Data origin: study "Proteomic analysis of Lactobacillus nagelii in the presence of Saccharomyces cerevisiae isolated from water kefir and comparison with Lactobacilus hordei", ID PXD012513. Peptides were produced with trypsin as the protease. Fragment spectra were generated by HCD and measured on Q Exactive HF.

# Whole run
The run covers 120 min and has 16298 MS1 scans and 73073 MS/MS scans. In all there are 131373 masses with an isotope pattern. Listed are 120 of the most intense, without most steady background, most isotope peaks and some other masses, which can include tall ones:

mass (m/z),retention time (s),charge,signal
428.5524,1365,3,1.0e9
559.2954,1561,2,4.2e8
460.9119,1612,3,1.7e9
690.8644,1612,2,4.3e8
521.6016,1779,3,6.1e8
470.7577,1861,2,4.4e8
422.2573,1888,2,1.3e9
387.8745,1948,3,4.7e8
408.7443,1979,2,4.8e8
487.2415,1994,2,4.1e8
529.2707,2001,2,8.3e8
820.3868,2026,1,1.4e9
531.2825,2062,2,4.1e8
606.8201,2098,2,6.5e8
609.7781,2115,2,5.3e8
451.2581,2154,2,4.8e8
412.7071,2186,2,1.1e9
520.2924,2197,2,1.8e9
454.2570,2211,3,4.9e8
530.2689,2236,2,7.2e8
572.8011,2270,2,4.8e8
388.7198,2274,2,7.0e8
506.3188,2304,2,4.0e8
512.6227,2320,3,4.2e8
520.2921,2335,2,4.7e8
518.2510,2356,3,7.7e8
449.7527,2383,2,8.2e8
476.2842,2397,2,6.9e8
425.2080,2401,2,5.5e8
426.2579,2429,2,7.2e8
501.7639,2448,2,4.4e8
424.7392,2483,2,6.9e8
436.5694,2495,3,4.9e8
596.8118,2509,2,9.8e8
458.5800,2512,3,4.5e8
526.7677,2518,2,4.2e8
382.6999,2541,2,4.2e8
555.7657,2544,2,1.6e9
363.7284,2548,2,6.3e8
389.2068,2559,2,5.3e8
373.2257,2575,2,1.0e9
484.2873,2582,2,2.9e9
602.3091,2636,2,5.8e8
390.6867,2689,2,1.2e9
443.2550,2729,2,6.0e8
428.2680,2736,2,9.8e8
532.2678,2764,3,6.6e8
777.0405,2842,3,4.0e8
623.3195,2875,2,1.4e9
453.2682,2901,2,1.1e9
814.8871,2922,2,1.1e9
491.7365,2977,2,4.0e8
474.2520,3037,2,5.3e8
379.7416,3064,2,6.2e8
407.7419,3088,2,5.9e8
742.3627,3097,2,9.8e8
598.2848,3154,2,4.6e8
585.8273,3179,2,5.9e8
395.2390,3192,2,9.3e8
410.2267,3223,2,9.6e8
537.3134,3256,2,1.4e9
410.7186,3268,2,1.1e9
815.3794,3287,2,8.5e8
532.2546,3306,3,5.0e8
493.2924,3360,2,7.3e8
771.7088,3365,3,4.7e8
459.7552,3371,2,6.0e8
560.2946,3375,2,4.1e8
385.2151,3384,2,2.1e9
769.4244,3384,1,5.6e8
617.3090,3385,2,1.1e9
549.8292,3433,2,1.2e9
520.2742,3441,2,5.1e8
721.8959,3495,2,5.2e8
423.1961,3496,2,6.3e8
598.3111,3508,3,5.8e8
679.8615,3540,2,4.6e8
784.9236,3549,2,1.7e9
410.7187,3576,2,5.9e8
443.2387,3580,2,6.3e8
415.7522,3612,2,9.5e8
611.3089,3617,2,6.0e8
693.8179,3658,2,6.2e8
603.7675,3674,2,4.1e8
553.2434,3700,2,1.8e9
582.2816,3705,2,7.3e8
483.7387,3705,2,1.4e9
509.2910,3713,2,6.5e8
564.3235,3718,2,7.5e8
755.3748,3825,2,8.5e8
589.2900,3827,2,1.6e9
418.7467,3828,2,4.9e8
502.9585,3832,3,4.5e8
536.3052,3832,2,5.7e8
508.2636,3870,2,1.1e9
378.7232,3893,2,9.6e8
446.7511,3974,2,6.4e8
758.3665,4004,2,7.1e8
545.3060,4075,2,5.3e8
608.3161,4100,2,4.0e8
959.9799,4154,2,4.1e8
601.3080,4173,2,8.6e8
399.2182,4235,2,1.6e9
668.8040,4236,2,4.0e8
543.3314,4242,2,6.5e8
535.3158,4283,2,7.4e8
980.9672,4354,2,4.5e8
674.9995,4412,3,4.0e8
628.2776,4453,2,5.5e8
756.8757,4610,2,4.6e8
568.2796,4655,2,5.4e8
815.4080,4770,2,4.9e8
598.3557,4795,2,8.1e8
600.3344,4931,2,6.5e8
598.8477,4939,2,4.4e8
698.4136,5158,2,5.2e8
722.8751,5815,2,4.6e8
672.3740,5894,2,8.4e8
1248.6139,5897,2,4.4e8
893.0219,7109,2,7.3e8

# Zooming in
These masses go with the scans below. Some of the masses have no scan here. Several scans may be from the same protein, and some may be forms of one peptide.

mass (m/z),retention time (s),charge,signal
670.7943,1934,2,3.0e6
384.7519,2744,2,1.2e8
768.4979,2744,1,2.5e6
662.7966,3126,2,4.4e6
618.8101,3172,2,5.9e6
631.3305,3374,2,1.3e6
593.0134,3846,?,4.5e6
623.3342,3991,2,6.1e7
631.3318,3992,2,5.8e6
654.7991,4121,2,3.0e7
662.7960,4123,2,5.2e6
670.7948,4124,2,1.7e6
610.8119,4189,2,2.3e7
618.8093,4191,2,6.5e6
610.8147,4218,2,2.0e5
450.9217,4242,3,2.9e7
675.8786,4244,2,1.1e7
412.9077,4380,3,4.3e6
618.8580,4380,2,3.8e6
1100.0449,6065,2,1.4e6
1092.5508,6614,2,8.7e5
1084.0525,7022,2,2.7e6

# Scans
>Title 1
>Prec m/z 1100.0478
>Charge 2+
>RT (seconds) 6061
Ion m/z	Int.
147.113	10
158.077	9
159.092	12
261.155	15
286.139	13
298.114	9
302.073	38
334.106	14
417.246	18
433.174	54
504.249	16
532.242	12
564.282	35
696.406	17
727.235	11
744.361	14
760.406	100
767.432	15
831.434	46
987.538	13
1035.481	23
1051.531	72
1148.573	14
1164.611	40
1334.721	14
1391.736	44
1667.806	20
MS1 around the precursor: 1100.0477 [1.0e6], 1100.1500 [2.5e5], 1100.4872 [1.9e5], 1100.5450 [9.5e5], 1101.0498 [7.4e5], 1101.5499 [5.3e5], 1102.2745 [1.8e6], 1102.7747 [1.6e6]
Proposed peptide: VGEM[+15.9949]VEFGGLLGYAPVM[+15.9949]GVNK (99%)
Protein: UPF0210 protein BSQ49_00315 (BSQ49_00315, A0A3Q8CKZ9, Liquorilactobacillus hordei)
Fragment matches: 147.113 = y1, 261.155 = y2, 417.246 = y4, 564.282 = y5, 760.406 = y7, 831.434 = y8, 1051.531 = y10, 1164.611 = y11, 1334.721 = y13, 1391.736 = y14, 286.139 = b3, 433.174 = b4, 532.242 = b5, 1035.481 = b10, 1148.573 = b11, 696.406 = y7-CH4SO, 744.361 = b7-CH4SO, 504.249 = a5, 334.106 = GEM[+15.9949] internal

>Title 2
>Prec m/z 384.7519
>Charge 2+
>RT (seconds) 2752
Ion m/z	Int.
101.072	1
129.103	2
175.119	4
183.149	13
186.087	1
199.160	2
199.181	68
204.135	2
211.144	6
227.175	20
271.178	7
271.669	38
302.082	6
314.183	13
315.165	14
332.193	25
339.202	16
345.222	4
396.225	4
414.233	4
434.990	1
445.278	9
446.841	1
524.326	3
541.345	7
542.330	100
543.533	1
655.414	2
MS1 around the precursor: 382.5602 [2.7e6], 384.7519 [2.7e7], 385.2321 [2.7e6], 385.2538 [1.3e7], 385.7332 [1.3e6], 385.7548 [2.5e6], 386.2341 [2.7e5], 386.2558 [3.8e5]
Proposed peptide: ILPIQGK (95%)
Protein: UPF0210 protein BSQ49_00315 (BSQ49_00315, A0A3Q8CKZ9, Liquorilactobacillus hordei)
Fragment matches: 204.135 = y2, 332.193 = y3, 445.278 = y4, 542.330 = y5, 271.669 = y5²⁺, 655.414 = y6, 227.175 = b2, 129.103 = y1-H2O, 314.183 = y3-H2O, 315.165 = y3-NH3, 199.181 = a2, 183.149 = LP-CO internal, 186.087 = QG internal, 211.144 = LP internal, 339.202 = PIQ internal, 396.225 = PIQG internal, 101.072 = imm. Q

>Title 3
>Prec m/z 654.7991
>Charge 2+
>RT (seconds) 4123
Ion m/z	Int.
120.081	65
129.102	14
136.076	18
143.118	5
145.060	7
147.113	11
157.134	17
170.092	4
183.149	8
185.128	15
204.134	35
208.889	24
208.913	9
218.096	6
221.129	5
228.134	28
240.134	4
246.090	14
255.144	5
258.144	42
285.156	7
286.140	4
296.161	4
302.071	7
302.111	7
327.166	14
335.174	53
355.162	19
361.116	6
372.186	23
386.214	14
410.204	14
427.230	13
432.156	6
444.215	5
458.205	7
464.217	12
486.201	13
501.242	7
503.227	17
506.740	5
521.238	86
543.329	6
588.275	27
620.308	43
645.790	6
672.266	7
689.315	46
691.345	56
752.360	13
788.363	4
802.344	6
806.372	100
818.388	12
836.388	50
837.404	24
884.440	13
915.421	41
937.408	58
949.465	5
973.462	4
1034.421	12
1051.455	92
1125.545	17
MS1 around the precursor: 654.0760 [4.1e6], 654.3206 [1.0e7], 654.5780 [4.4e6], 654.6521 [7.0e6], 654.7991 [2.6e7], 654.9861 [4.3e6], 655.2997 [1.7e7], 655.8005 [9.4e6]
Proposed peptide: SGINMDAVGEMGK (99%)
Protein: UPF0210 protein BSQ49_00315 (BSQ49_00315, A0A3Q8CKZ9, Liquorilactobacillus hordei)
Fragment matches: 147.113 = y1, 204.134 = y2, 335.174 = y3, 464.217 = y4, 521.238 = y5, 620.308 = y6, 691.345 = y7, 806.372 = y8, 937.408 = y9, 1051.455 = y10, 145.060 = b2, 258.144 = b3, 372.186 = b4, 503.227 = b5, 788.363 = b8, 129.102 = y1-H2O, 1034.421 = y10-NH3, 240.134 = b3-H2O, 355.162 = b4-NH3, 486.201 = b5-NH3, 672.266 = b7-NH3, 645.790 = parent-H2O²⁺, 218.096 = NM-CO internal, 228.134 = IN internal, 246.090 = NM internal, 285.156 = GIN internal, 286.140 = DAV internal, 361.116 = NMD internal, 432.156 = NMDA internal

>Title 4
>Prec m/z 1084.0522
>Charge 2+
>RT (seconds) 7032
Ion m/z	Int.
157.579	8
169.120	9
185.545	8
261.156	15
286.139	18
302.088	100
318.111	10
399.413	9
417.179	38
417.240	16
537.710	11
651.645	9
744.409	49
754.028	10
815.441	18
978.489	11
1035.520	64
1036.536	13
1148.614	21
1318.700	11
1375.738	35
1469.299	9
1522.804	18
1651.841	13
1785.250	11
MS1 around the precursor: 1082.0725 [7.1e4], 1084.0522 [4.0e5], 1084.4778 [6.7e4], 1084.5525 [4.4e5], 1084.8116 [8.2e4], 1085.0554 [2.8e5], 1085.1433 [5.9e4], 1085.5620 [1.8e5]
Against scan 1, this peptide measures about 31.99 Da lighter. Shared peaks include that scan's b3, y2 and y4.
Proposed peptide: VGEMVEFGGLLGYAPVMGVNK (99%)
Protein: UPF0210 protein BSQ49_00315 (BSQ49_00315, A0A3Q8CKZ9, Liquorilactobacillus hordei)
Fragment matches: 261.156 = y2, 417.240 = y4, 744.409 = y7, 815.441 = y8, 978.489 = y9, 1035.520 = y10, 1148.614 = y11, 1318.700 = y13, 1375.738 = y14, 1522.804 = y15, 1651.841 = y16, 286.139 = b3, 417.179 = b4, 318.111 = GEM internal

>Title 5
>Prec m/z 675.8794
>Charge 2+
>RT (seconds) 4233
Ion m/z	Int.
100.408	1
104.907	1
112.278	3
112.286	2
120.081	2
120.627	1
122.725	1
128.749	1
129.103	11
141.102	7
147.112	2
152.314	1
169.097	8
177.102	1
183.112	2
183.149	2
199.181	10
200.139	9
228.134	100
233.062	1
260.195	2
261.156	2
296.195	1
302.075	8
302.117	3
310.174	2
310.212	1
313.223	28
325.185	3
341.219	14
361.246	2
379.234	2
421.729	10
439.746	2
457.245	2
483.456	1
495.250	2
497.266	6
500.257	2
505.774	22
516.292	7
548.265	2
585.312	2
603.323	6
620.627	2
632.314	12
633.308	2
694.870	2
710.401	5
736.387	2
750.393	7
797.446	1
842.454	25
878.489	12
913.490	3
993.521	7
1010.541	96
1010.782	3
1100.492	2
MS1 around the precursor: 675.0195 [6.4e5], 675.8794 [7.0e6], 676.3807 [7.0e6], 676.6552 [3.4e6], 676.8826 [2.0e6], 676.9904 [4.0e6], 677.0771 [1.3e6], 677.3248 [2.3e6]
Proposed peptide: GGLIPAPIHSFKN (99%)
Protein: UPF0210 protein BSQ49_00315 (BSQ49_00315, A0A3Q8CKZ9, Liquorilactobacillus hordei)
Fragment matches: 261.156 = y2, 632.314 = y5, 842.454 = y7, 421.729 = y7²⁺, 913.490 = y8, 457.245 = y8²⁺, 1010.541 = y9, 505.774 = y9²⁺, 228.134 = b3, 341.219 = b4, 993.521 = y9-NH3, 497.266 = y9-NH3²⁺, 200.139 = a3, 313.223 = a4, 141.102 = PA-CO internal, 169.097 = PA internal, 379.234 = IPAP internal, 500.257 = HSFK internal, 516.292 = PAPIH internal, 603.323 = PAPIHS internal, 710.401 = PIHSFK internal, 120.081 = imm. F

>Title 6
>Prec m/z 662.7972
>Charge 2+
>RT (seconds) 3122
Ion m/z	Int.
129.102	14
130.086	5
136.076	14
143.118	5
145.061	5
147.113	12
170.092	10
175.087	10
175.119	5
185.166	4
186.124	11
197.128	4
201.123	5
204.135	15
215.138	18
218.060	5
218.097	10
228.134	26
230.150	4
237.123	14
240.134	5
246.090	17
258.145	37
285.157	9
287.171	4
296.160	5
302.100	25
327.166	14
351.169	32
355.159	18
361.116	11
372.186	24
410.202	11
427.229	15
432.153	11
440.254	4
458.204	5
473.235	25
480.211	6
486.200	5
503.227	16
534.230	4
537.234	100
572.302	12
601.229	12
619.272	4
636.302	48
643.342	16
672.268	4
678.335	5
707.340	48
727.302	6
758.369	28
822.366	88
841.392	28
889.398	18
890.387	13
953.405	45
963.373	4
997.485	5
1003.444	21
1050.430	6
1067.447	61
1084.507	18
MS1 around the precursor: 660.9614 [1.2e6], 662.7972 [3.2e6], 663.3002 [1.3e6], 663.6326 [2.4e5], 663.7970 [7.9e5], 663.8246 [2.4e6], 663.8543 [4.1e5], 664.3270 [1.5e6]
Against scan 3, the neutral mass is about 16.00 Da heavier. Recurring here: that scan's b2, b3, b4, b5, y1 and y2. Moved by the same mass: that scan's y3 to 351.169, y4 to 480.211, y5 to 537.234, y6 to 636.302, y7 to 707.340.
Proposed peptide: SGINMDAVGEM[+15.9949]GK (99%)
Protein: UPF0210 protein BSQ49_00315 (BSQ49_00315, A0A3Q8CKZ9, Liquorilactobacillus hordei)
Fragment matches: 147.113 = y1, 204.135 = y2, 351.169 = y3, 480.211 = y4, 537.234 = y5, 636.302 = y6, 707.340 = y7, 822.366 = y8, 953.405 = y9, 1067.447 = y10, 534.230 = y10²⁺, 145.061 = b2, 258.145 = b3, 372.186 = b4, 503.227 = b5, 129.102 = y1-H2O, 130.086 = y1-NH3, 186.124 = y2-H2O, 287.171 = y3-CH4SO, 473.235 = y5-CH4SO, 572.302 = y6-CH4SO, 643.342 = y7-CH4SO, 758.369 = y8-CH4SO, 1003.444 = y10-CH4SO, 1050.430 = y10-NH3, 240.134 = b3-H2O, 355.159 = b4-NH3, 486.200 = b5-NH3, 601.229 = b6-NH3, 672.268 = b7-NH3, 230.150 = a3, 218.097 = NM-CO internal, 228.134 = IN internal, 246.090 = NM internal, 285.157 = GIN internal, 361.116 = NMD internal, 432.153 = NMDA internal

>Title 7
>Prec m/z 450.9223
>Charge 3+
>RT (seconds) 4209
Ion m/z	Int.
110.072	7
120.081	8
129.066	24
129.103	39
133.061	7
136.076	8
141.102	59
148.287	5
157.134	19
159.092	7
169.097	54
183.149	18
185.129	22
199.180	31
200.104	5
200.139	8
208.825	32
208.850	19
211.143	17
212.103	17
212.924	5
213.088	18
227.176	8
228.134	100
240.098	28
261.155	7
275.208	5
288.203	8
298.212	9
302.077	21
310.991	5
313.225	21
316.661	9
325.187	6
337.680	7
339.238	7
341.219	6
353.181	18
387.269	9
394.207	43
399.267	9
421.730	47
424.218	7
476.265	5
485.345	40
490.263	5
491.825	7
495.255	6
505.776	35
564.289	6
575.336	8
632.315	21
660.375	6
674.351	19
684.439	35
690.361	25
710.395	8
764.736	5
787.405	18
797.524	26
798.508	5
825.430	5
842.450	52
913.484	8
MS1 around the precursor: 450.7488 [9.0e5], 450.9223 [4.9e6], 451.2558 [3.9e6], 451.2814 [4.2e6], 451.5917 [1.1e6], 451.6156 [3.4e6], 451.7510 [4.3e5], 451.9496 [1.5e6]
The same neutral mass as scan 5, at another charge and at about the same time. Recurring here: that scan's b3, b4, y2, y5, y7, y7²⁺, y8 and y9²⁺.
Proposed peptide: GGLIPAPIHSFKN (99%)
Protein: UPF0210 protein BSQ49_00315 (BSQ49_00315, A0A3Q8CKZ9, Liquorilactobacillus hordei)
Fragment matches: 133.061 = y1, 261.155 = y2, 495.255 = y4, 632.315 = y5, 316.661 = y5²⁺, 842.450 = y7, 421.730 = y7²⁺, 913.484 = y8, 505.776 = y9²⁺, 228.134 = b3, 341.219 = b4, 825.430 = y7-NH3, 200.139 = a3, 313.225 = a4, 710.395 = PIHSFK internal, 110.072 = imm. H, 120.081 = imm. F

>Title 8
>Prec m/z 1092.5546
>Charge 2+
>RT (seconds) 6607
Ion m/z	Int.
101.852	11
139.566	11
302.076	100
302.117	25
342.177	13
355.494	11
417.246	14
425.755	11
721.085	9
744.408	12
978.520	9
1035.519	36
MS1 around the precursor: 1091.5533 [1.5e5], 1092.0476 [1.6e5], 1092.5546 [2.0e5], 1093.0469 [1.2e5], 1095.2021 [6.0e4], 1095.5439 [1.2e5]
Proposed peptide: VGEM[+15.9949]VEFGGLLGYAPVMGVNK picked at isotope +1 (60%); alternatively none of these (40%)
Protein: UPF0210 protein BSQ49_00315 (BSQ49_00315, A0A3Q8CKZ9, Liquorilactobacillus hordei), if the peptide is right
Fragment matches: 417.246 = y4, 744.408 = y7, 978.520 = y9, 1035.519 = y10

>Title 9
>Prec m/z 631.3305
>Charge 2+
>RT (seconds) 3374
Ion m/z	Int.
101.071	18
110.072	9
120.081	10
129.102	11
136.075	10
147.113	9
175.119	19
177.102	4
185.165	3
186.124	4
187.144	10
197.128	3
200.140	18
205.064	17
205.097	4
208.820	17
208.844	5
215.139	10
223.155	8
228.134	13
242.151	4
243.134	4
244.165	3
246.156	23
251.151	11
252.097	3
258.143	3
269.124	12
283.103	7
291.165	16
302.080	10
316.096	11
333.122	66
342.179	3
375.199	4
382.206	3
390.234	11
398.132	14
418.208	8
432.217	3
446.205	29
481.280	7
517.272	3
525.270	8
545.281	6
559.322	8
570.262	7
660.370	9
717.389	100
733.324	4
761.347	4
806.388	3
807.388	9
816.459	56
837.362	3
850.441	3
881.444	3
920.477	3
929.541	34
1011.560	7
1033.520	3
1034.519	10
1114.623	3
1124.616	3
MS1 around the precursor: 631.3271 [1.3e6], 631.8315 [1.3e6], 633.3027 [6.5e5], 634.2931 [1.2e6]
Proposed peptide: M[+15.9949]GQLVGTIAAER (99%)
Protein: UPF0210 protein BSQ49_00315 (BSQ49_00315, A0A3Q8CKZ9, Liquorilactobacillus hordei)
Fragment matches: 175.119 = y1, 375.199 = y3, 559.322 = y5, 660.370 = y6, 717.389 = y7, 816.459 = y8, 929.541 = y9, 1114.623 = y11, 205.064 = b2, 333.122 = b3, 446.205 = b4, 269.124 = b3-CH4SO, 316.096 = b3-NH3, 382.206 = b4-CH4SO, 481.280 = b5-CH4SO, 187.144 = TI-CO internal, 197.128 = TI-H2O internal, 215.139 = TI internal, 242.151 = QL internal, 258.143 = VGT internal, 101.071 = imm. Q

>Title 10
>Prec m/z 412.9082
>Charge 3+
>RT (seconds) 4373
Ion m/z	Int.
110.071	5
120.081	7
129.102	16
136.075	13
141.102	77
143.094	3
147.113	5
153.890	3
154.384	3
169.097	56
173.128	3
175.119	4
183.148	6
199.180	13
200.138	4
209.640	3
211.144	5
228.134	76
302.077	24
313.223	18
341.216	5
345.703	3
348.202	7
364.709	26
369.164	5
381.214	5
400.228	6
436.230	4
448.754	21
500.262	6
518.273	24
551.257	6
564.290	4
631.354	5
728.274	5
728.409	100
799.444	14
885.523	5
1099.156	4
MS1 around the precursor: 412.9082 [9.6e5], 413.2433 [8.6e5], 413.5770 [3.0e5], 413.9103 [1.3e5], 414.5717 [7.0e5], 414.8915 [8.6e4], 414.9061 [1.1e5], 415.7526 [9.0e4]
Compared with scan 5, this peptide measures about 114.04 Da lighter. Recurring here: that scan's b3 and b4. Moved by the same mass, divided by the ion's charge: that scan's y2 to 147.113 (y1 here), y5 to 518.273 (y4 here), y7 to 728.409 (y6 here), y7²⁺ to 364.709 (y6²⁺ here), y8 to 799.444 (y7 here).
Proposed peptide: GGLIPAPIHSFK (99%)
Protein: UPF0210 protein BSQ49_00315 (BSQ49_00315, A0A3Q8CKZ9, Liquorilactobacillus hordei)
Fragment matches: 147.113 = y1, 381.214 = y3, 518.273 = y4, 631.354 = y5, 728.409 = y6, 364.709 = y6²⁺, 799.444 = y7, 400.228 = y7²⁺, 448.754 = y8²⁺, 228.134 = b3, 341.216 = b4, 129.102 = y1-H2O, 500.262 = y4-H2O, 200.138 = a3, 313.223 = a4, 141.102 = PA-CO internal, 169.097 = PA internal, 183.148 = IP-CO internal, 211.144 = IP internal, 348.202 = PIH internal, 110.071 = imm. H, 120.081 = imm. F

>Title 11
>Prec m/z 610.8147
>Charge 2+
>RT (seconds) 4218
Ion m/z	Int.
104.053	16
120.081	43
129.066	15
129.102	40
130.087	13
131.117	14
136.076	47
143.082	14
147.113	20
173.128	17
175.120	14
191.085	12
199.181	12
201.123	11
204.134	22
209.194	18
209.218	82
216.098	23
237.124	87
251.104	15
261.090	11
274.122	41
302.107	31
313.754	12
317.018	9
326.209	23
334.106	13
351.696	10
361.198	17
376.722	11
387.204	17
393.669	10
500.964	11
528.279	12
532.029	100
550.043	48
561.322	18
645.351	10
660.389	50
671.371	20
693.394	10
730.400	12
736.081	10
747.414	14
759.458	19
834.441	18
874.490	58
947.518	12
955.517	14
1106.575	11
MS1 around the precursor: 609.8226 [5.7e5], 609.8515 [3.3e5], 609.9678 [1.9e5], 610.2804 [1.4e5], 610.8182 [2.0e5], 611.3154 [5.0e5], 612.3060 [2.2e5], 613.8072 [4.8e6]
Proposed peptide: GASMDVVAETIK (99%)
Protein: UPF0210 protein BSQ49_00315 (BSQ49_00315, A0A3Q8CKZ9, Liquorilactobacillus hordei)
Fragment matches: 147.113 = y1, 561.322 = y5, 660.389 = y6, 759.458 = y7, 874.490 = y8, 129.066 = b2, 216.098 = b3, 129.102 = y1-H2O, 130.087 = y1-NH3, 104.053 = imm. M

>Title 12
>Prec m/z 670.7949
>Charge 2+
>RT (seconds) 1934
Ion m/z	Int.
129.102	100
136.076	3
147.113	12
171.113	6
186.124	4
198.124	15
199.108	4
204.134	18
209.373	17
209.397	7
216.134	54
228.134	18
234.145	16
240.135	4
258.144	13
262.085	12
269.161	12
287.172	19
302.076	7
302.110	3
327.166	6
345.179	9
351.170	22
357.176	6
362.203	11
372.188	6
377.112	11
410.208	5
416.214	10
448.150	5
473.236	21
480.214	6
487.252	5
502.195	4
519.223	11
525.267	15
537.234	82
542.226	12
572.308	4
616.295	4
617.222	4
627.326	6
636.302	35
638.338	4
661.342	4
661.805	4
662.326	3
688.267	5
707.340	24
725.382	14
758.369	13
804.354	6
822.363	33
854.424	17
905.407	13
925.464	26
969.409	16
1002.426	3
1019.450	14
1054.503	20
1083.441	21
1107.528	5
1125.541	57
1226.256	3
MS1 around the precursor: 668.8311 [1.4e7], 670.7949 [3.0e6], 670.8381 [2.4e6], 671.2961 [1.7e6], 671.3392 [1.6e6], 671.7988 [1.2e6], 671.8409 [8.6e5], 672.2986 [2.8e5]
Compared with scan 6, the neutral mass is about 16.00 Da heavier. Shared peaks include that scan's y1, y2, y3, y4, y5, y6, y7 and y8. Shifted by that mass, divided by the ion's charge: scan 6's b5 to 519.223, y9 to 969.409, y10 to 1083.441, y10²⁺ to 542.226.
Proposed peptide: SGINM[+15.9949]DAVGEM[+15.9949]GK (99%)
Protein: UPF0210 protein BSQ49_00315 (BSQ49_00315, A0A3Q8CKZ9, Liquorilactobacillus hordei)
Fragment matches: 147.113 = y1, 204.134 = y2, 351.170 = y3, 480.214 = y4, 537.234 = y5, 636.302 = y6, 707.340 = y7, 822.363 = y8, 969.409 = y9, 1083.441 = y10, 542.226 = y10²⁺, 258.144 = b3, 372.188 = b4, 519.223 = b5, 804.354 = b8, 129.102 = y1-H2O, 186.124 = y2-H2O, 473.236 = y5-CH4SO, 758.369 = y8-CH4SO, 905.407 = y9-CH4SO, 1019.450 = y10-CH4SO, 240.135 = b3-H2O, 502.195 = b5-NH3, 617.222 = b6-NH3, 688.267 = b7-NH3, 228.134 = AVG internal, 357.176 = AVGE internal, 377.112 = NM[+15.9949]D internal, 448.150 = NM[+15.9949]DA internal
Apparently also in the isolation window: SKAEAESLYQSK, 2+, precursor 670.84. Ions: 216.134 = b2, 234.145 = y2, 287.172 = b3, 362.203 = y3, 416.214 = b4, 487.252 = b5, 525.267 = y4, 616.295 = b6, 725.382 = y6, 854.424 = y7, 925.464 = y8, 1054.503 = y9, 1107.528 = b10, 1125.541 = y10

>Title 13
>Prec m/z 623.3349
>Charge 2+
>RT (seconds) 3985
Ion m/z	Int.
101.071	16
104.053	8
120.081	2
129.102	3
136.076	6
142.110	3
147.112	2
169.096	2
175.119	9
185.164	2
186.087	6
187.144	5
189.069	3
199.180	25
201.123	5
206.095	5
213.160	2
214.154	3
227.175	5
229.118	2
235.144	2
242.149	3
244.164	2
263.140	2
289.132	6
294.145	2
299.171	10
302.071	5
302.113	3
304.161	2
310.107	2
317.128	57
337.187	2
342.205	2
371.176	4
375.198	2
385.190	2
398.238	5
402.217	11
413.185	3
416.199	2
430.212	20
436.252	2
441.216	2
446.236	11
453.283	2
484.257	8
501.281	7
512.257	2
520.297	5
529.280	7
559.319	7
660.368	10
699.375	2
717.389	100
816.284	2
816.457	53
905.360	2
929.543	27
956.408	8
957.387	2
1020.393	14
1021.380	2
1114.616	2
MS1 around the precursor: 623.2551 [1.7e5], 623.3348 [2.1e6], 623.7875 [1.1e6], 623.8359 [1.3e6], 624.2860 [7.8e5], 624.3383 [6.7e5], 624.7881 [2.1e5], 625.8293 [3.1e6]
Against scan 9, this peptide measures about 15.99 Da lighter. The peaks in common include scan 9's y1, y3, y5, y6, y7, y8, y9 and y11. Moved by the same mass: that scan's b2 to 189.069, b3 to 317.128, b4 to 430.212.
Proposed peptide: MGQLVGTIAAER (99%)
Protein: UPF0210 protein BSQ49_00315 (BSQ49_00315, A0A3Q8CKZ9, Liquorilactobacillus hordei)
Fragment matches: 175.119 = y1, 304.161 = y2, 375.198 = y3, 446.236 = y4, 559.319 = y5, 660.368 = y6, 717.389 = y7, 816.457 = y8, 929.543 = y9, 1114.616 = y11, 189.069 = b2, 317.128 = b3, 430.212 = b4, 529.280 = b5, 699.375 = y7-H2O, 520.297 = y10-H2O²⁺, 413.185 = b4-NH3, 512.257 = b5-NH3, 289.132 = a3, 402.217 = a4, 501.281 = a5, 185.164 = LV-CO internal, 186.087 = GQ internal, 213.160 = LV internal, 214.154 = QL-CO internal, 242.149 = QL internal, 299.171 = GQL internal, 398.238 = GQLV internal, 101.071 = imm. Q, 104.053 = imm. M

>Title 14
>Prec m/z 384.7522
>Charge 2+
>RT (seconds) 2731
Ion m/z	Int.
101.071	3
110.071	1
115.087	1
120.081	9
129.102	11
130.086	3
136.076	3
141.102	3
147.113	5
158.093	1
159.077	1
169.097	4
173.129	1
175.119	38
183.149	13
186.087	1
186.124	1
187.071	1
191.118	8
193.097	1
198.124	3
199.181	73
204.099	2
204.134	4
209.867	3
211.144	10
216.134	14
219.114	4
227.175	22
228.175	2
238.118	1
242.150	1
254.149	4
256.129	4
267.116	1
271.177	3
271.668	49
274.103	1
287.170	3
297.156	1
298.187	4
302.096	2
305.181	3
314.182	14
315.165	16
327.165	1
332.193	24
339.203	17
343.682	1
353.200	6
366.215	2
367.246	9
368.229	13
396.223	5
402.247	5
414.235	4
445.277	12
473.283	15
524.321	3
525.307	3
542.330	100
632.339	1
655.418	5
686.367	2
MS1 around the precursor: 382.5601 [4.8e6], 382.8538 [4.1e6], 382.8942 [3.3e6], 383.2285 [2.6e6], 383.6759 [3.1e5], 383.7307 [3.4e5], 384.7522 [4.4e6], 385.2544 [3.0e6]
Same precursor as scan 2 and at about the same time. Shared peaks include scan 2's b2, y2, y3, y4, y5, y5²⁺ and y6.
Proposed peptide: ILPIQGK (98%)
Protein: UPF0210 protein BSQ49_00315 (BSQ49_00315, A0A3Q8CKZ9, Liquorilactobacillus hordei)
Fragment matches: 147.113 = y1, 204.134 = y2, 332.193 = y3, 445.277 = y4, 542.330 = y5, 271.668 = y5²⁺, 655.418 = y6, 227.175 = b2, 129.102 = y1-H2O, 130.086 = y1-NH3, 186.124 = y2-H2O, 314.182 = y3-H2O, 315.165 = y3-NH3, 525.307 = y5-NH3, 199.181 = a2, 158.093 = QG-CO internal, 183.149 = LP-CO internal, 186.087 = QG internal, 211.144 = LP internal, 242.150 = IQ internal, 339.203 = PIQ internal, 396.223 = PIQG internal, 101.071 = imm. Q

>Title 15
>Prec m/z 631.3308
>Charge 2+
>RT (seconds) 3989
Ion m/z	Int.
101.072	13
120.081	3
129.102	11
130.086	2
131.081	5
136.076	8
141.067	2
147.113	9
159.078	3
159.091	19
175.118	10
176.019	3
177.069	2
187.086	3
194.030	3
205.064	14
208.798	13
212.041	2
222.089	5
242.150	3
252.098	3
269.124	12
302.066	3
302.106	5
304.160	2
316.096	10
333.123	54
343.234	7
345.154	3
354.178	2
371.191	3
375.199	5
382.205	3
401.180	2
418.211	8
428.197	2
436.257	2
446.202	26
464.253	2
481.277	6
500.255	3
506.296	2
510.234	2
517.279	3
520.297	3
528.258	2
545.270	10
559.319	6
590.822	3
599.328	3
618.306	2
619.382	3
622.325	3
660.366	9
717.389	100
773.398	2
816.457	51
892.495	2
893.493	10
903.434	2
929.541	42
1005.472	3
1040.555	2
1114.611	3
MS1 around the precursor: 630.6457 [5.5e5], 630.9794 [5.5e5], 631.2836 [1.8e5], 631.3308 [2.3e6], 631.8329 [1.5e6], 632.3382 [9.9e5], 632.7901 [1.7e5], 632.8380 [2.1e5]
Same precursor as scan 9, but 10 min later. Recurring here: scan 9's y1, y3, y5, y6, y7, y8, y9 and y11.
Proposed peptide: M[+15.9949]GQLVGTIAAER (99%)
Protein: UPF0210 protein BSQ49_00315 (BSQ49_00315, A0A3Q8CKZ9, Liquorilactobacillus hordei)
Fragment matches: 175.118 = y1, 304.160 = y2, 375.199 = y3, 559.319 = y5, 660.366 = y6, 717.389 = y7, 816.457 = y8, 929.541 = y9, 1114.611 = y11, 205.064 = b2, 333.123 = b3, 446.202 = b4, 545.270 = b5, 520.297 = y10-H2O²⁺, 141.067 = b2-CH4SO, 269.124 = b3-CH4SO, 316.096 = b3-NH3, 382.205 = b4-CH4SO, 428.197 = b4-H2O, 481.277 = b5-CH4SO, 177.069 = a2, 418.211 = a4, 517.279 = a5, 599.328 = parent-CH4SO²⁺, 622.325 = parent-H2O²⁺, 131.081 = GT-CO internal, 159.078 = GT internal, 242.150 = QL internal, 101.072 = imm. Q

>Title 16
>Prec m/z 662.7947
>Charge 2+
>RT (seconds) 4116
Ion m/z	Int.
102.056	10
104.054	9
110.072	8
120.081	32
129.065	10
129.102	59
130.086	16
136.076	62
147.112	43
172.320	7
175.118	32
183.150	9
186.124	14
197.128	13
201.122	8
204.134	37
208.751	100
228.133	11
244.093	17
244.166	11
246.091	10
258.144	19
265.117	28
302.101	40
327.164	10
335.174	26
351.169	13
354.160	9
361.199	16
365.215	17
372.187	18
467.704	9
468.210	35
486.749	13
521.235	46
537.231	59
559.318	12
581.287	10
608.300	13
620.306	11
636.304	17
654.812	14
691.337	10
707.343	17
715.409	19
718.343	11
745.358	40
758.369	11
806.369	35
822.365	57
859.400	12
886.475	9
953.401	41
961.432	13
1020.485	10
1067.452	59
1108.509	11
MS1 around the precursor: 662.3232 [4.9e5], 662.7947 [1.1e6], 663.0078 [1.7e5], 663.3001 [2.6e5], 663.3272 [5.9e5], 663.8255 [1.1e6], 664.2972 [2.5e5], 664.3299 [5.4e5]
Same precursor as scan 6, but 17 min later. Recurring here: scan 6's y2, y3, y5, y6, y7, y8, y9 and y10.
Proposed peptide: SGINMDAVGEM[+15.9949]GK (95%); alternatively SGINM[+15.9949]DAVGEMGK (5%)
These differ only in where the modification sits.
Protein: UPF0210 protein BSQ49_00315 (BSQ49_00315, A0A3Q8CKZ9, Liquorilactobacillus hordei)
Fragment matches (best match): 147.112 = y1, 204.134 = y2, 351.169 = y3, 537.231 = y5, 636.304 = y6, 707.343 = y7, 822.365 = y8, 953.401 = y9, 1067.452 = y10, 258.144 = b3, 372.187 = b4, 129.102 = y1-H2O, 130.086 = y1-NH3, 186.124 = y2-H2O, 758.369 = y8-CH4SO, 228.133 = AVG internal, 102.056 = imm. E, 104.054 = imm. M

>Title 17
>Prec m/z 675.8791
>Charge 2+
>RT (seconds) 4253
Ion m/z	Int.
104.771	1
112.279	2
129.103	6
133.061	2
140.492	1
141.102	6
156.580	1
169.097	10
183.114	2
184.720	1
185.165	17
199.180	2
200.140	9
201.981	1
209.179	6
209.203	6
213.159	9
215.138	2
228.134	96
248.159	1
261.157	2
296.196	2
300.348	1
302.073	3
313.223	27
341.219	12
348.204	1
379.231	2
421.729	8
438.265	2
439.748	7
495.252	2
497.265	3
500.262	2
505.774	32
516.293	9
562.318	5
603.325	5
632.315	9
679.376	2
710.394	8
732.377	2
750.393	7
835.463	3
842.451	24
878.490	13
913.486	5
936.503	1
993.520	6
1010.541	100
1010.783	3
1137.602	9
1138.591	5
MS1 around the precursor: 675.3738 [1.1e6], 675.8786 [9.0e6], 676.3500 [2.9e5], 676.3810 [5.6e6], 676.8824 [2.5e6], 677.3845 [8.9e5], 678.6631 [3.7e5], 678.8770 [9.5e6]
Same precursor as scan 5 and at about the same time. Recurring here: scan 5's b4, y2, y5, y7, y7²⁺, y8, y9 and y9²⁺.
Proposed peptide: GGLIPAPIHSFKN (99%)
Protein: UPF0210 protein BSQ49_00315 (BSQ49_00315, A0A3Q8CKZ9, Liquorilactobacillus hordei)
Fragment matches: 133.061 = y1, 261.157 = y2, 495.252 = y4, 632.315 = y5, 842.451 = y7, 421.729 = y7²⁺, 913.486 = y8, 1010.541 = y9, 505.774 = y9²⁺, 562.318 = y10²⁺, 228.134 = b3, 341.219 = b4, 993.520 = y9-NH3, 497.265 = y9-NH3²⁺, 200.140 = a3, 313.223 = a4, 141.102 = PA-CO internal, 169.097 = PA internal, 348.204 = PIH internal, 379.231 = IPAP internal, 500.262 = HSFK internal, 516.293 = PAPIH internal, 603.325 = PAPIHS internal, 710.394 = PIHSFK internal

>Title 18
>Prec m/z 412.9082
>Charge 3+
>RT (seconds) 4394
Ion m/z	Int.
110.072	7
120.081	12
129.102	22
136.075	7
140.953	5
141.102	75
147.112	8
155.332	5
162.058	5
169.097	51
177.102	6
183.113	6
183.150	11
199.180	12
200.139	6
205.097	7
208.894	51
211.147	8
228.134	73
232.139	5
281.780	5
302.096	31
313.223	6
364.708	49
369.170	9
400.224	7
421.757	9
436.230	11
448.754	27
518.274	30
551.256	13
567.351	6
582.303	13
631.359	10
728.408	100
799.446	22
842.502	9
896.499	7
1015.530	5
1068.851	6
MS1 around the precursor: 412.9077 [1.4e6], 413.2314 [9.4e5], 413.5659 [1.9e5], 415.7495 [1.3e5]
The same precursor as scan 10 and at about the same time. Shared peaks include scan 10's y1, y4, y5, y6, y6²⁺, y7, y7²⁺ and y8²⁺.
Proposed peptide: GGLIPAPIHSFK (99%)
Protein: UPF0210 protein BSQ49_00315 (BSQ49_00315, A0A3Q8CKZ9, Liquorilactobacillus hordei)
Fragment matches: 147.112 = y1, 518.274 = y4, 631.359 = y5, 728.408 = y6, 364.708 = y6²⁺, 799.446 = y7, 400.224 = y7²⁺, 896.499 = y8, 448.754 = y8²⁺, 228.134 = b3, 129.102 = y1-H2O, 200.139 = a3, 141.102 = PA-CO internal, 169.097 = PA internal, 582.303 = PIHSF internal, 110.072 = imm. H, 120.081 = imm. F

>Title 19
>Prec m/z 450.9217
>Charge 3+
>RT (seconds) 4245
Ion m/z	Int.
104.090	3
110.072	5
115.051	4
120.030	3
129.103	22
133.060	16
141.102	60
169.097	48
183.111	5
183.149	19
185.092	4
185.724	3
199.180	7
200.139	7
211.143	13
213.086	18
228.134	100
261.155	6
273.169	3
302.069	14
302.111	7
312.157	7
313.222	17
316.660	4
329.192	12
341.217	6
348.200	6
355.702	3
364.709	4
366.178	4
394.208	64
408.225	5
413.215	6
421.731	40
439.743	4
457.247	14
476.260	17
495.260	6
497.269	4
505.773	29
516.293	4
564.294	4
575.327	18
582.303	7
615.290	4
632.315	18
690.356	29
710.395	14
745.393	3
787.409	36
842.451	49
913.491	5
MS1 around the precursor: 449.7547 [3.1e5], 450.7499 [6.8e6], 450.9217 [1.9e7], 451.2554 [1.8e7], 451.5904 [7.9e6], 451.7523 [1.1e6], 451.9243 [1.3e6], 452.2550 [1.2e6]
The same neutral mass as scan 17, in a different charge state and at about the same time. Recurring here: scan 17's y1, y2, y4, y5, y7, y7²⁺, y8 and y9²⁺.
Proposed peptide: GGLIPAPIHSFKN (99%)
Protein: UPF0210 protein BSQ49_00315 (BSQ49_00315, A0A3Q8CKZ9, Liquorilactobacillus hordei)
Fragment matches: 133.060 = y1, 261.155 = y2, 408.225 = y3, 495.260 = y4, 632.315 = y5, 316.660 = y5²⁺, 745.393 = y6, 842.451 = y7, 421.731 = y7²⁺, 913.491 = y8, 457.247 = y8²⁺, 505.773 = y9²⁺, 115.051 = b2, 228.134 = b3, 341.217 = b4, 615.290 = y5-NH3, 413.215 = y7-NH3²⁺, 497.269 = y9-NH3²⁺, 200.139 = a3, 313.222 = a4, 141.102 = PA-CO internal, 169.097 = PA internal, 183.149 = IP-CO internal, 211.143 = IP internal, 348.200 = PIH internal, 516.293 = PAPIH internal, 582.303 = PIHSF internal, 710.395 = PIHSFK internal, 110.072 = imm. H

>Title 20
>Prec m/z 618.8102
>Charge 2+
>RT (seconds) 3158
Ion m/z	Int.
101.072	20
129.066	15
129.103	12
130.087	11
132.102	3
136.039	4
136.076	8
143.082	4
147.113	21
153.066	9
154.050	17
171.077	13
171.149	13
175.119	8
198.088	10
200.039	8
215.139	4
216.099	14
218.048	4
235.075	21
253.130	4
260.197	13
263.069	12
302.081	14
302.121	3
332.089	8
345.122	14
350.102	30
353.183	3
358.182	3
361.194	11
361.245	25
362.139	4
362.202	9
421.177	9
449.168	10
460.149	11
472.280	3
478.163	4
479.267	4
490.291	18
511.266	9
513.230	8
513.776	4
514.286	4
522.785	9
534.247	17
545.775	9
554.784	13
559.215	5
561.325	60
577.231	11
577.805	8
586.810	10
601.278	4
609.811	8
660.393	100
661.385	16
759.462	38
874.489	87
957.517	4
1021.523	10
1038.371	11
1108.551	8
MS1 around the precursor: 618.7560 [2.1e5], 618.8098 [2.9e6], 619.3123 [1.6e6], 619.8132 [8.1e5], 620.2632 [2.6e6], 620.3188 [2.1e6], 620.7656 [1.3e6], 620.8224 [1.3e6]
Against scan 11, the neutral mass is about 15.99 Da heavier. Shared peaks include that scan's b2, b3, y1, y5, y6, y7 and y8.
Proposed peptide: GASM[+15.9949]DVVAETIK (99%)
Protein: UPF0210 protein BSQ49_00315 (BSQ49_00315, A0A3Q8CKZ9, Liquorilactobacillus hordei)
Fragment matches: 147.113 = y1, 260.197 = y2, 361.245 = y3, 490.291 = y4, 561.325 = y5, 660.393 = y6, 759.462 = y7, 874.489 = y8, 1021.523 = y9, 511.266 = y9²⁺, 1108.551 = y10, 554.784 = y10²⁺, 129.066 = b2, 216.099 = b3, 478.163 = b5, 577.231 = b6, 129.103 = y1-H2O, 130.087 = y1-NH3, 472.280 = y4-H2O, 479.267 = y9-CH4SO²⁺, 522.785 = y10-CH4SO²⁺, 545.775 = y10-H2O²⁺, 198.088 = b3-H2O, 345.122 = b4-H2O, 460.149 = b5-H2O, 513.230 = b6-CH4SO, 559.215 = b6-H2O, 101.072 = a2, 586.810 = parent-CH4SO²⁺, 609.811 = parent-H2O²⁺, 215.139 = TI internal, 235.075 = SM[+15.9949] internal, 263.069 = M[+15.9949]D internal, 332.089 = SM[+15.9949]D-H2O internal, 350.102 = SM[+15.9949]D internal, 362.139 = M[+15.9949]DV internal, 449.168 = SM[+15.9949]DV internal

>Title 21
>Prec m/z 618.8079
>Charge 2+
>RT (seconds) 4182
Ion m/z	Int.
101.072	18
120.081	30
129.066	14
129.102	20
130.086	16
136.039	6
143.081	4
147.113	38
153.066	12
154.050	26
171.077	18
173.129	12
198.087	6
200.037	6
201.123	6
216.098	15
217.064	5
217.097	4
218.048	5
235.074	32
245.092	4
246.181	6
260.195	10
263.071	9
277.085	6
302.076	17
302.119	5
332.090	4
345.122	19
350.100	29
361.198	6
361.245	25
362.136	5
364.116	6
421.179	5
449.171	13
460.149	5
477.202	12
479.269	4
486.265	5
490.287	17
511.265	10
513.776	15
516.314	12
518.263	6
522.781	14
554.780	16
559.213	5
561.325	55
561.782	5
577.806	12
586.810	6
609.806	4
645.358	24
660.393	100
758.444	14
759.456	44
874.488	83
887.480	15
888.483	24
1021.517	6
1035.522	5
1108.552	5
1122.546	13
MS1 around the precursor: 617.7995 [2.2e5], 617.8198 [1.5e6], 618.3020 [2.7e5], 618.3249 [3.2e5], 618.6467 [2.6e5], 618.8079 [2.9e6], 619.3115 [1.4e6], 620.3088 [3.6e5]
The same precursor as scan 20, but 17 min later. Shared peaks include scan 20's y5, y6, y7, y8, y9, y9²⁺, y10 and y10²⁺.
Proposed peptide: GASM[+15.9949]DVVAETIK (99%)
Protein: UPF0210 protein BSQ49_00315 (BSQ49_00315, A0A3Q8CKZ9, Liquorilactobacillus hordei)
Fragment matches: 147.113 = y1, 260.195 = y2, 361.245 = y3, 490.287 = y4, 561.325 = y5, 660.393 = y6, 759.456 = y7, 874.488 = y8, 1021.517 = y9, 511.265 = y9²⁺, 1108.552 = y10, 554.780 = y10²⁺, 129.066 = b2, 216.098 = b3, 129.102 = y1-H2O, 130.086 = y1-NH3, 479.269 = y9-CH4SO²⁺, 522.781 = y10-CH4SO²⁺, 198.087 = b3-H2O, 345.122 = b4-H2O, 460.149 = b5-H2O, 559.213 = b6-H2O, 101.072 = a2, 586.810 = parent-CH4SO²⁺, 609.806 = parent-H2O²⁺, 217.064 = SM[+15.9949]-H2O internal, 235.074 = SM[+15.9949] internal, 263.071 = M[+15.9949]D internal, 332.090 = SM[+15.9949]D-H2O internal, 350.100 = SM[+15.9949]D internal, 362.136 = M[+15.9949]DV internal, 449.171 = SM[+15.9949]DV internal
Apparently also in the isolation window: ISM[+15.9949]EIEGNVVK, 2+, precursor 617.82. Ions: 201.123 = b2, 246.181 = y2, 477.202 = b4, 516.314 = y5, 645.358 = y6, 758.444 = y7, 887.480 = y8

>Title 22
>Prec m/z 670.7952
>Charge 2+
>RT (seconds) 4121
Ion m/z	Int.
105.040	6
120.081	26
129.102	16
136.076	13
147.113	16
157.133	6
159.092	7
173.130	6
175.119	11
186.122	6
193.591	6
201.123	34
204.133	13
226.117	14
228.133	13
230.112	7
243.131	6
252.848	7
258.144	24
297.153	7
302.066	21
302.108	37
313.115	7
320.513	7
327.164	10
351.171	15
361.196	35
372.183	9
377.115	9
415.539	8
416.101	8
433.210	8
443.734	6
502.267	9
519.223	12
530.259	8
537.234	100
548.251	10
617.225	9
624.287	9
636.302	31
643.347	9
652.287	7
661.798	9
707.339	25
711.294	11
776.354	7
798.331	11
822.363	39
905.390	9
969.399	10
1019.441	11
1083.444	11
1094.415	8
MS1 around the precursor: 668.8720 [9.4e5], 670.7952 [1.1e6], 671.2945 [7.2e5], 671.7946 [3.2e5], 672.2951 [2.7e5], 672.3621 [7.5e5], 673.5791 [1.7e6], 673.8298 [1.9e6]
Same precursor as scan 12, but 36 min later. The peaks in common include that scan's y2, y3, y5, y6, y7, y8, y9 and y10.
Proposed peptide: SGINM[+15.9949]DAVGEM[+15.9949]GK (99%)
Protein: UPF0210 protein BSQ49_00315 (BSQ49_00315, A0A3Q8CKZ9, Liquorilactobacillus hordei)
Fragment matches: 147.113 = y1, 204.133 = y2, 351.171 = y3, 537.234 = y5, 636.302 = y6, 707.339 = y7, 822.363 = y8, 969.399 = y9, 1083.444 = y10, 258.144 = b3, 372.183 = b4, 519.223 = b5, 129.102 = y1-H2O, 186.122 = y2-H2O, 1019.441 = y10-CH4SO, 617.225 = b6-NH3, 661.798 = parent-H2O²⁺, 228.133 = IN internal, 377.115 = NM[+15.9949]D internal

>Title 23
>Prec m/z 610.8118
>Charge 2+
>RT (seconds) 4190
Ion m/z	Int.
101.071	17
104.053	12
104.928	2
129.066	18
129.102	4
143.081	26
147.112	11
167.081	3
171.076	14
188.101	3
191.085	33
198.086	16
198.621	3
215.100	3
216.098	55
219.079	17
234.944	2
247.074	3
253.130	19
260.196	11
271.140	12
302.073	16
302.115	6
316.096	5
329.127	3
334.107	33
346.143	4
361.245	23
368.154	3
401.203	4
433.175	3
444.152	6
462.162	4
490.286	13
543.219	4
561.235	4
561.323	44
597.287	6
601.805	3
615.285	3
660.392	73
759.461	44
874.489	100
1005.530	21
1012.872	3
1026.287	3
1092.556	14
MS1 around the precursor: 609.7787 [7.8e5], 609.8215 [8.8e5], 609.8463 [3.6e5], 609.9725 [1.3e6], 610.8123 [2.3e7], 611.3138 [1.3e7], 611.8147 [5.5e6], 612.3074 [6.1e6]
The same precursor as scan 11 and at about the same time. Recurring here: that scan's b2, b3, y1, y5, y6, y7 and y8.
Proposed peptide: GASMDVVAETIK (99%)
Protein: UPF0210 protein BSQ49_00315 (BSQ49_00315, A0A3Q8CKZ9, Liquorilactobacillus hordei)
Fragment matches: 147.112 = y1, 260.196 = y2, 361.245 = y3, 490.286 = y4, 561.323 = y5, 660.392 = y6, 759.461 = y7, 874.489 = y8, 1005.530 = y9, 1092.556 = y10, 129.066 = b2, 216.098 = b3, 462.162 = b5, 561.235 = b6, 129.102 = y1-H2O, 198.086 = b3-H2O, 329.127 = b4-H2O, 444.152 = b5-H2O, 543.219 = b6-H2O, 101.071 = a2, 188.101 = a3, 601.805 = parent-H2O²⁺, 191.085 = SM-CO internal, 215.100 = DV internal, 219.079 = SM internal, 247.074 = MD internal, 316.096 = SMD-H2O internal, 334.107 = SMD internal, 346.143 = MDV internal, 401.203 = VAET internal, 433.175 = SMDV internal, 104.053 = imm. M

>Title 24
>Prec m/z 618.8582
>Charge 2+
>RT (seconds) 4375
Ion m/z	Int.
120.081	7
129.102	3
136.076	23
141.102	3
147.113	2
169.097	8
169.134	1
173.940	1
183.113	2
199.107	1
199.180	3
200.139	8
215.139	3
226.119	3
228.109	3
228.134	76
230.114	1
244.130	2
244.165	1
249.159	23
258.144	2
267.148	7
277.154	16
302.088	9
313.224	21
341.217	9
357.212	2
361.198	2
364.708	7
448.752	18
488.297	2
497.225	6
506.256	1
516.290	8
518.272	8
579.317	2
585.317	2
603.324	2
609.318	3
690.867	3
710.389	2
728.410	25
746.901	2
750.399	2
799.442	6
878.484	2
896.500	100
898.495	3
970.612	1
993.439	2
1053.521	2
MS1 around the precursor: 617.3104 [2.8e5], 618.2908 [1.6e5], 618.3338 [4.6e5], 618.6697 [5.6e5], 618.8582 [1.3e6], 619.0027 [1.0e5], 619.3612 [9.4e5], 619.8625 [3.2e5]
Same neutral mass as scan 10, at another charge and at about the same time. Recurring here: that scan's b3, b4, y1, y4, y6, y6²⁺, y7 and y8²⁺.
Proposed peptide: GGLIPAPIHSFK (99%)
Protein: UPF0210 protein BSQ49_00315 (BSQ49_00315, A0A3Q8CKZ9, Liquorilactobacillus hordei)
Fragment matches: 147.113 = y1, 518.272 = y4, 728.410 = y6, 364.708 = y6²⁺, 799.442 = y7, 896.500 = y8, 448.752 = y8²⁺, 228.134 = b3, 341.217 = b4, 129.102 = y1-H2O, 277.154 = y2-NH3, 878.484 = y8-H2O, 200.139 = a3, 313.224 = a4, 141.102 = PA-CO internal, 169.097 = PA internal, 516.290 = PAPIH internal, 603.324 = PAPIHS internal, 120.081 = imm. F

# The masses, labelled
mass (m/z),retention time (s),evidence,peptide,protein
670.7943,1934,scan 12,SGINM[+15.9949]DAVGEM[+15.9949]GK,UPF0210 protein BSQ49_00315 (A0A3Q8CKZ9)
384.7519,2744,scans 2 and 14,ILPIQGK,UPF0210 protein BSQ49_00315 (A0A3Q8CKZ9)
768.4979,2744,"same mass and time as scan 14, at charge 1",ILPIQGK,UPF0210 protein BSQ49_00315 (A0A3Q8CKZ9)
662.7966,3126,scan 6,SGINMDAVGEM[+15.9949]GK,UPF0210 protein BSQ49_00315 (A0A3Q8CKZ9)
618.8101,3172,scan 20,GASM[+15.9949]DVVAETIK,UPF0210 protein BSQ49_00315 (A0A3Q8CKZ9)
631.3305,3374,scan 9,M[+15.9949]GQLVGTIAAER,UPF0210 protein BSQ49_00315 (A0A3Q8CKZ9)
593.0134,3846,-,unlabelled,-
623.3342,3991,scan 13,MGQLVGTIAAER,UPF0210 protein BSQ49_00315 (A0A3Q8CKZ9)
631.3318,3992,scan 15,M[+15.9949]GQLVGTIAAER,UPF0210 protein BSQ49_00315 (A0A3Q8CKZ9)
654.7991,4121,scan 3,SGINMDAVGEMGK,UPF0210 protein BSQ49_00315 (A0A3Q8CKZ9)
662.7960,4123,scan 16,SGINMDAVGEM[+15.9949]GK (site uncertain),UPF0210 protein BSQ49_00315 (A0A3Q8CKZ9)
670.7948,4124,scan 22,SGINM[+15.9949]DAVGEM[+15.9949]GK,UPF0210 protein BSQ49_00315 (A0A3Q8CKZ9)
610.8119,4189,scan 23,GASMDVVAETIK,UPF0210 protein BSQ49_00315 (A0A3Q8CKZ9)
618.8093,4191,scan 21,GASM[+15.9949]DVVAETIK,UPF0210 protein BSQ49_00315 (A0A3Q8CKZ9)
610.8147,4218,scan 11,GASMDVVAETIK,UPF0210 protein BSQ49_00315 (A0A3Q8CKZ9)
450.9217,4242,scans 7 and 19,GGLIPAPIHSFKN,UPF0210 protein BSQ49_00315 (A0A3Q8CKZ9)
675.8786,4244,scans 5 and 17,GGLIPAPIHSFKN,UPF0210 protein BSQ49_00315 (A0A3Q8CKZ9)
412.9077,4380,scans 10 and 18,GGLIPAPIHSFK,UPF0210 protein BSQ49_00315 (A0A3Q8CKZ9)
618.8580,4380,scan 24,GGLIPAPIHSFK,UPF0210 protein BSQ49_00315 (A0A3Q8CKZ9)
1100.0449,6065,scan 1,VGEM[+15.9949]VEFGGLLGYAPVM[+15.9949]GVNK,UPF0210 protein BSQ49_00315 (A0A3Q8CKZ9)
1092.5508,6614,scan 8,VGEM[+15.9949]VEFGGLLGYAPVMGVNK picked at isotope +1 (uncertain),"UPF0210 protein BSQ49_00315 (A0A3Q8CKZ9), if the peptide is right"
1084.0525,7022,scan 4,VGEMVEFGGLLGYAPVMGVNK,UPF0210 protein BSQ49_00315 (A0A3Q8CKZ9)

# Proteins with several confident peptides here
- Scans 1, 2, 3, 4, 5, 6, 7, 9, 10, 11, 12, 13, 14, 15, 16, 17, 18, 19, 20, 21, 22, 23 and 24: 7 peptides of UPF0210 protein BSQ49_00315 (BSQ49_00315, A0A3Q8CKZ9, Liquorilactobacillus hordei). These scans cover residues 154-166, 228-239, 248-259, 397-403, 405-425 and 435-447 of its 447 residues. Scan 8 may belong here too.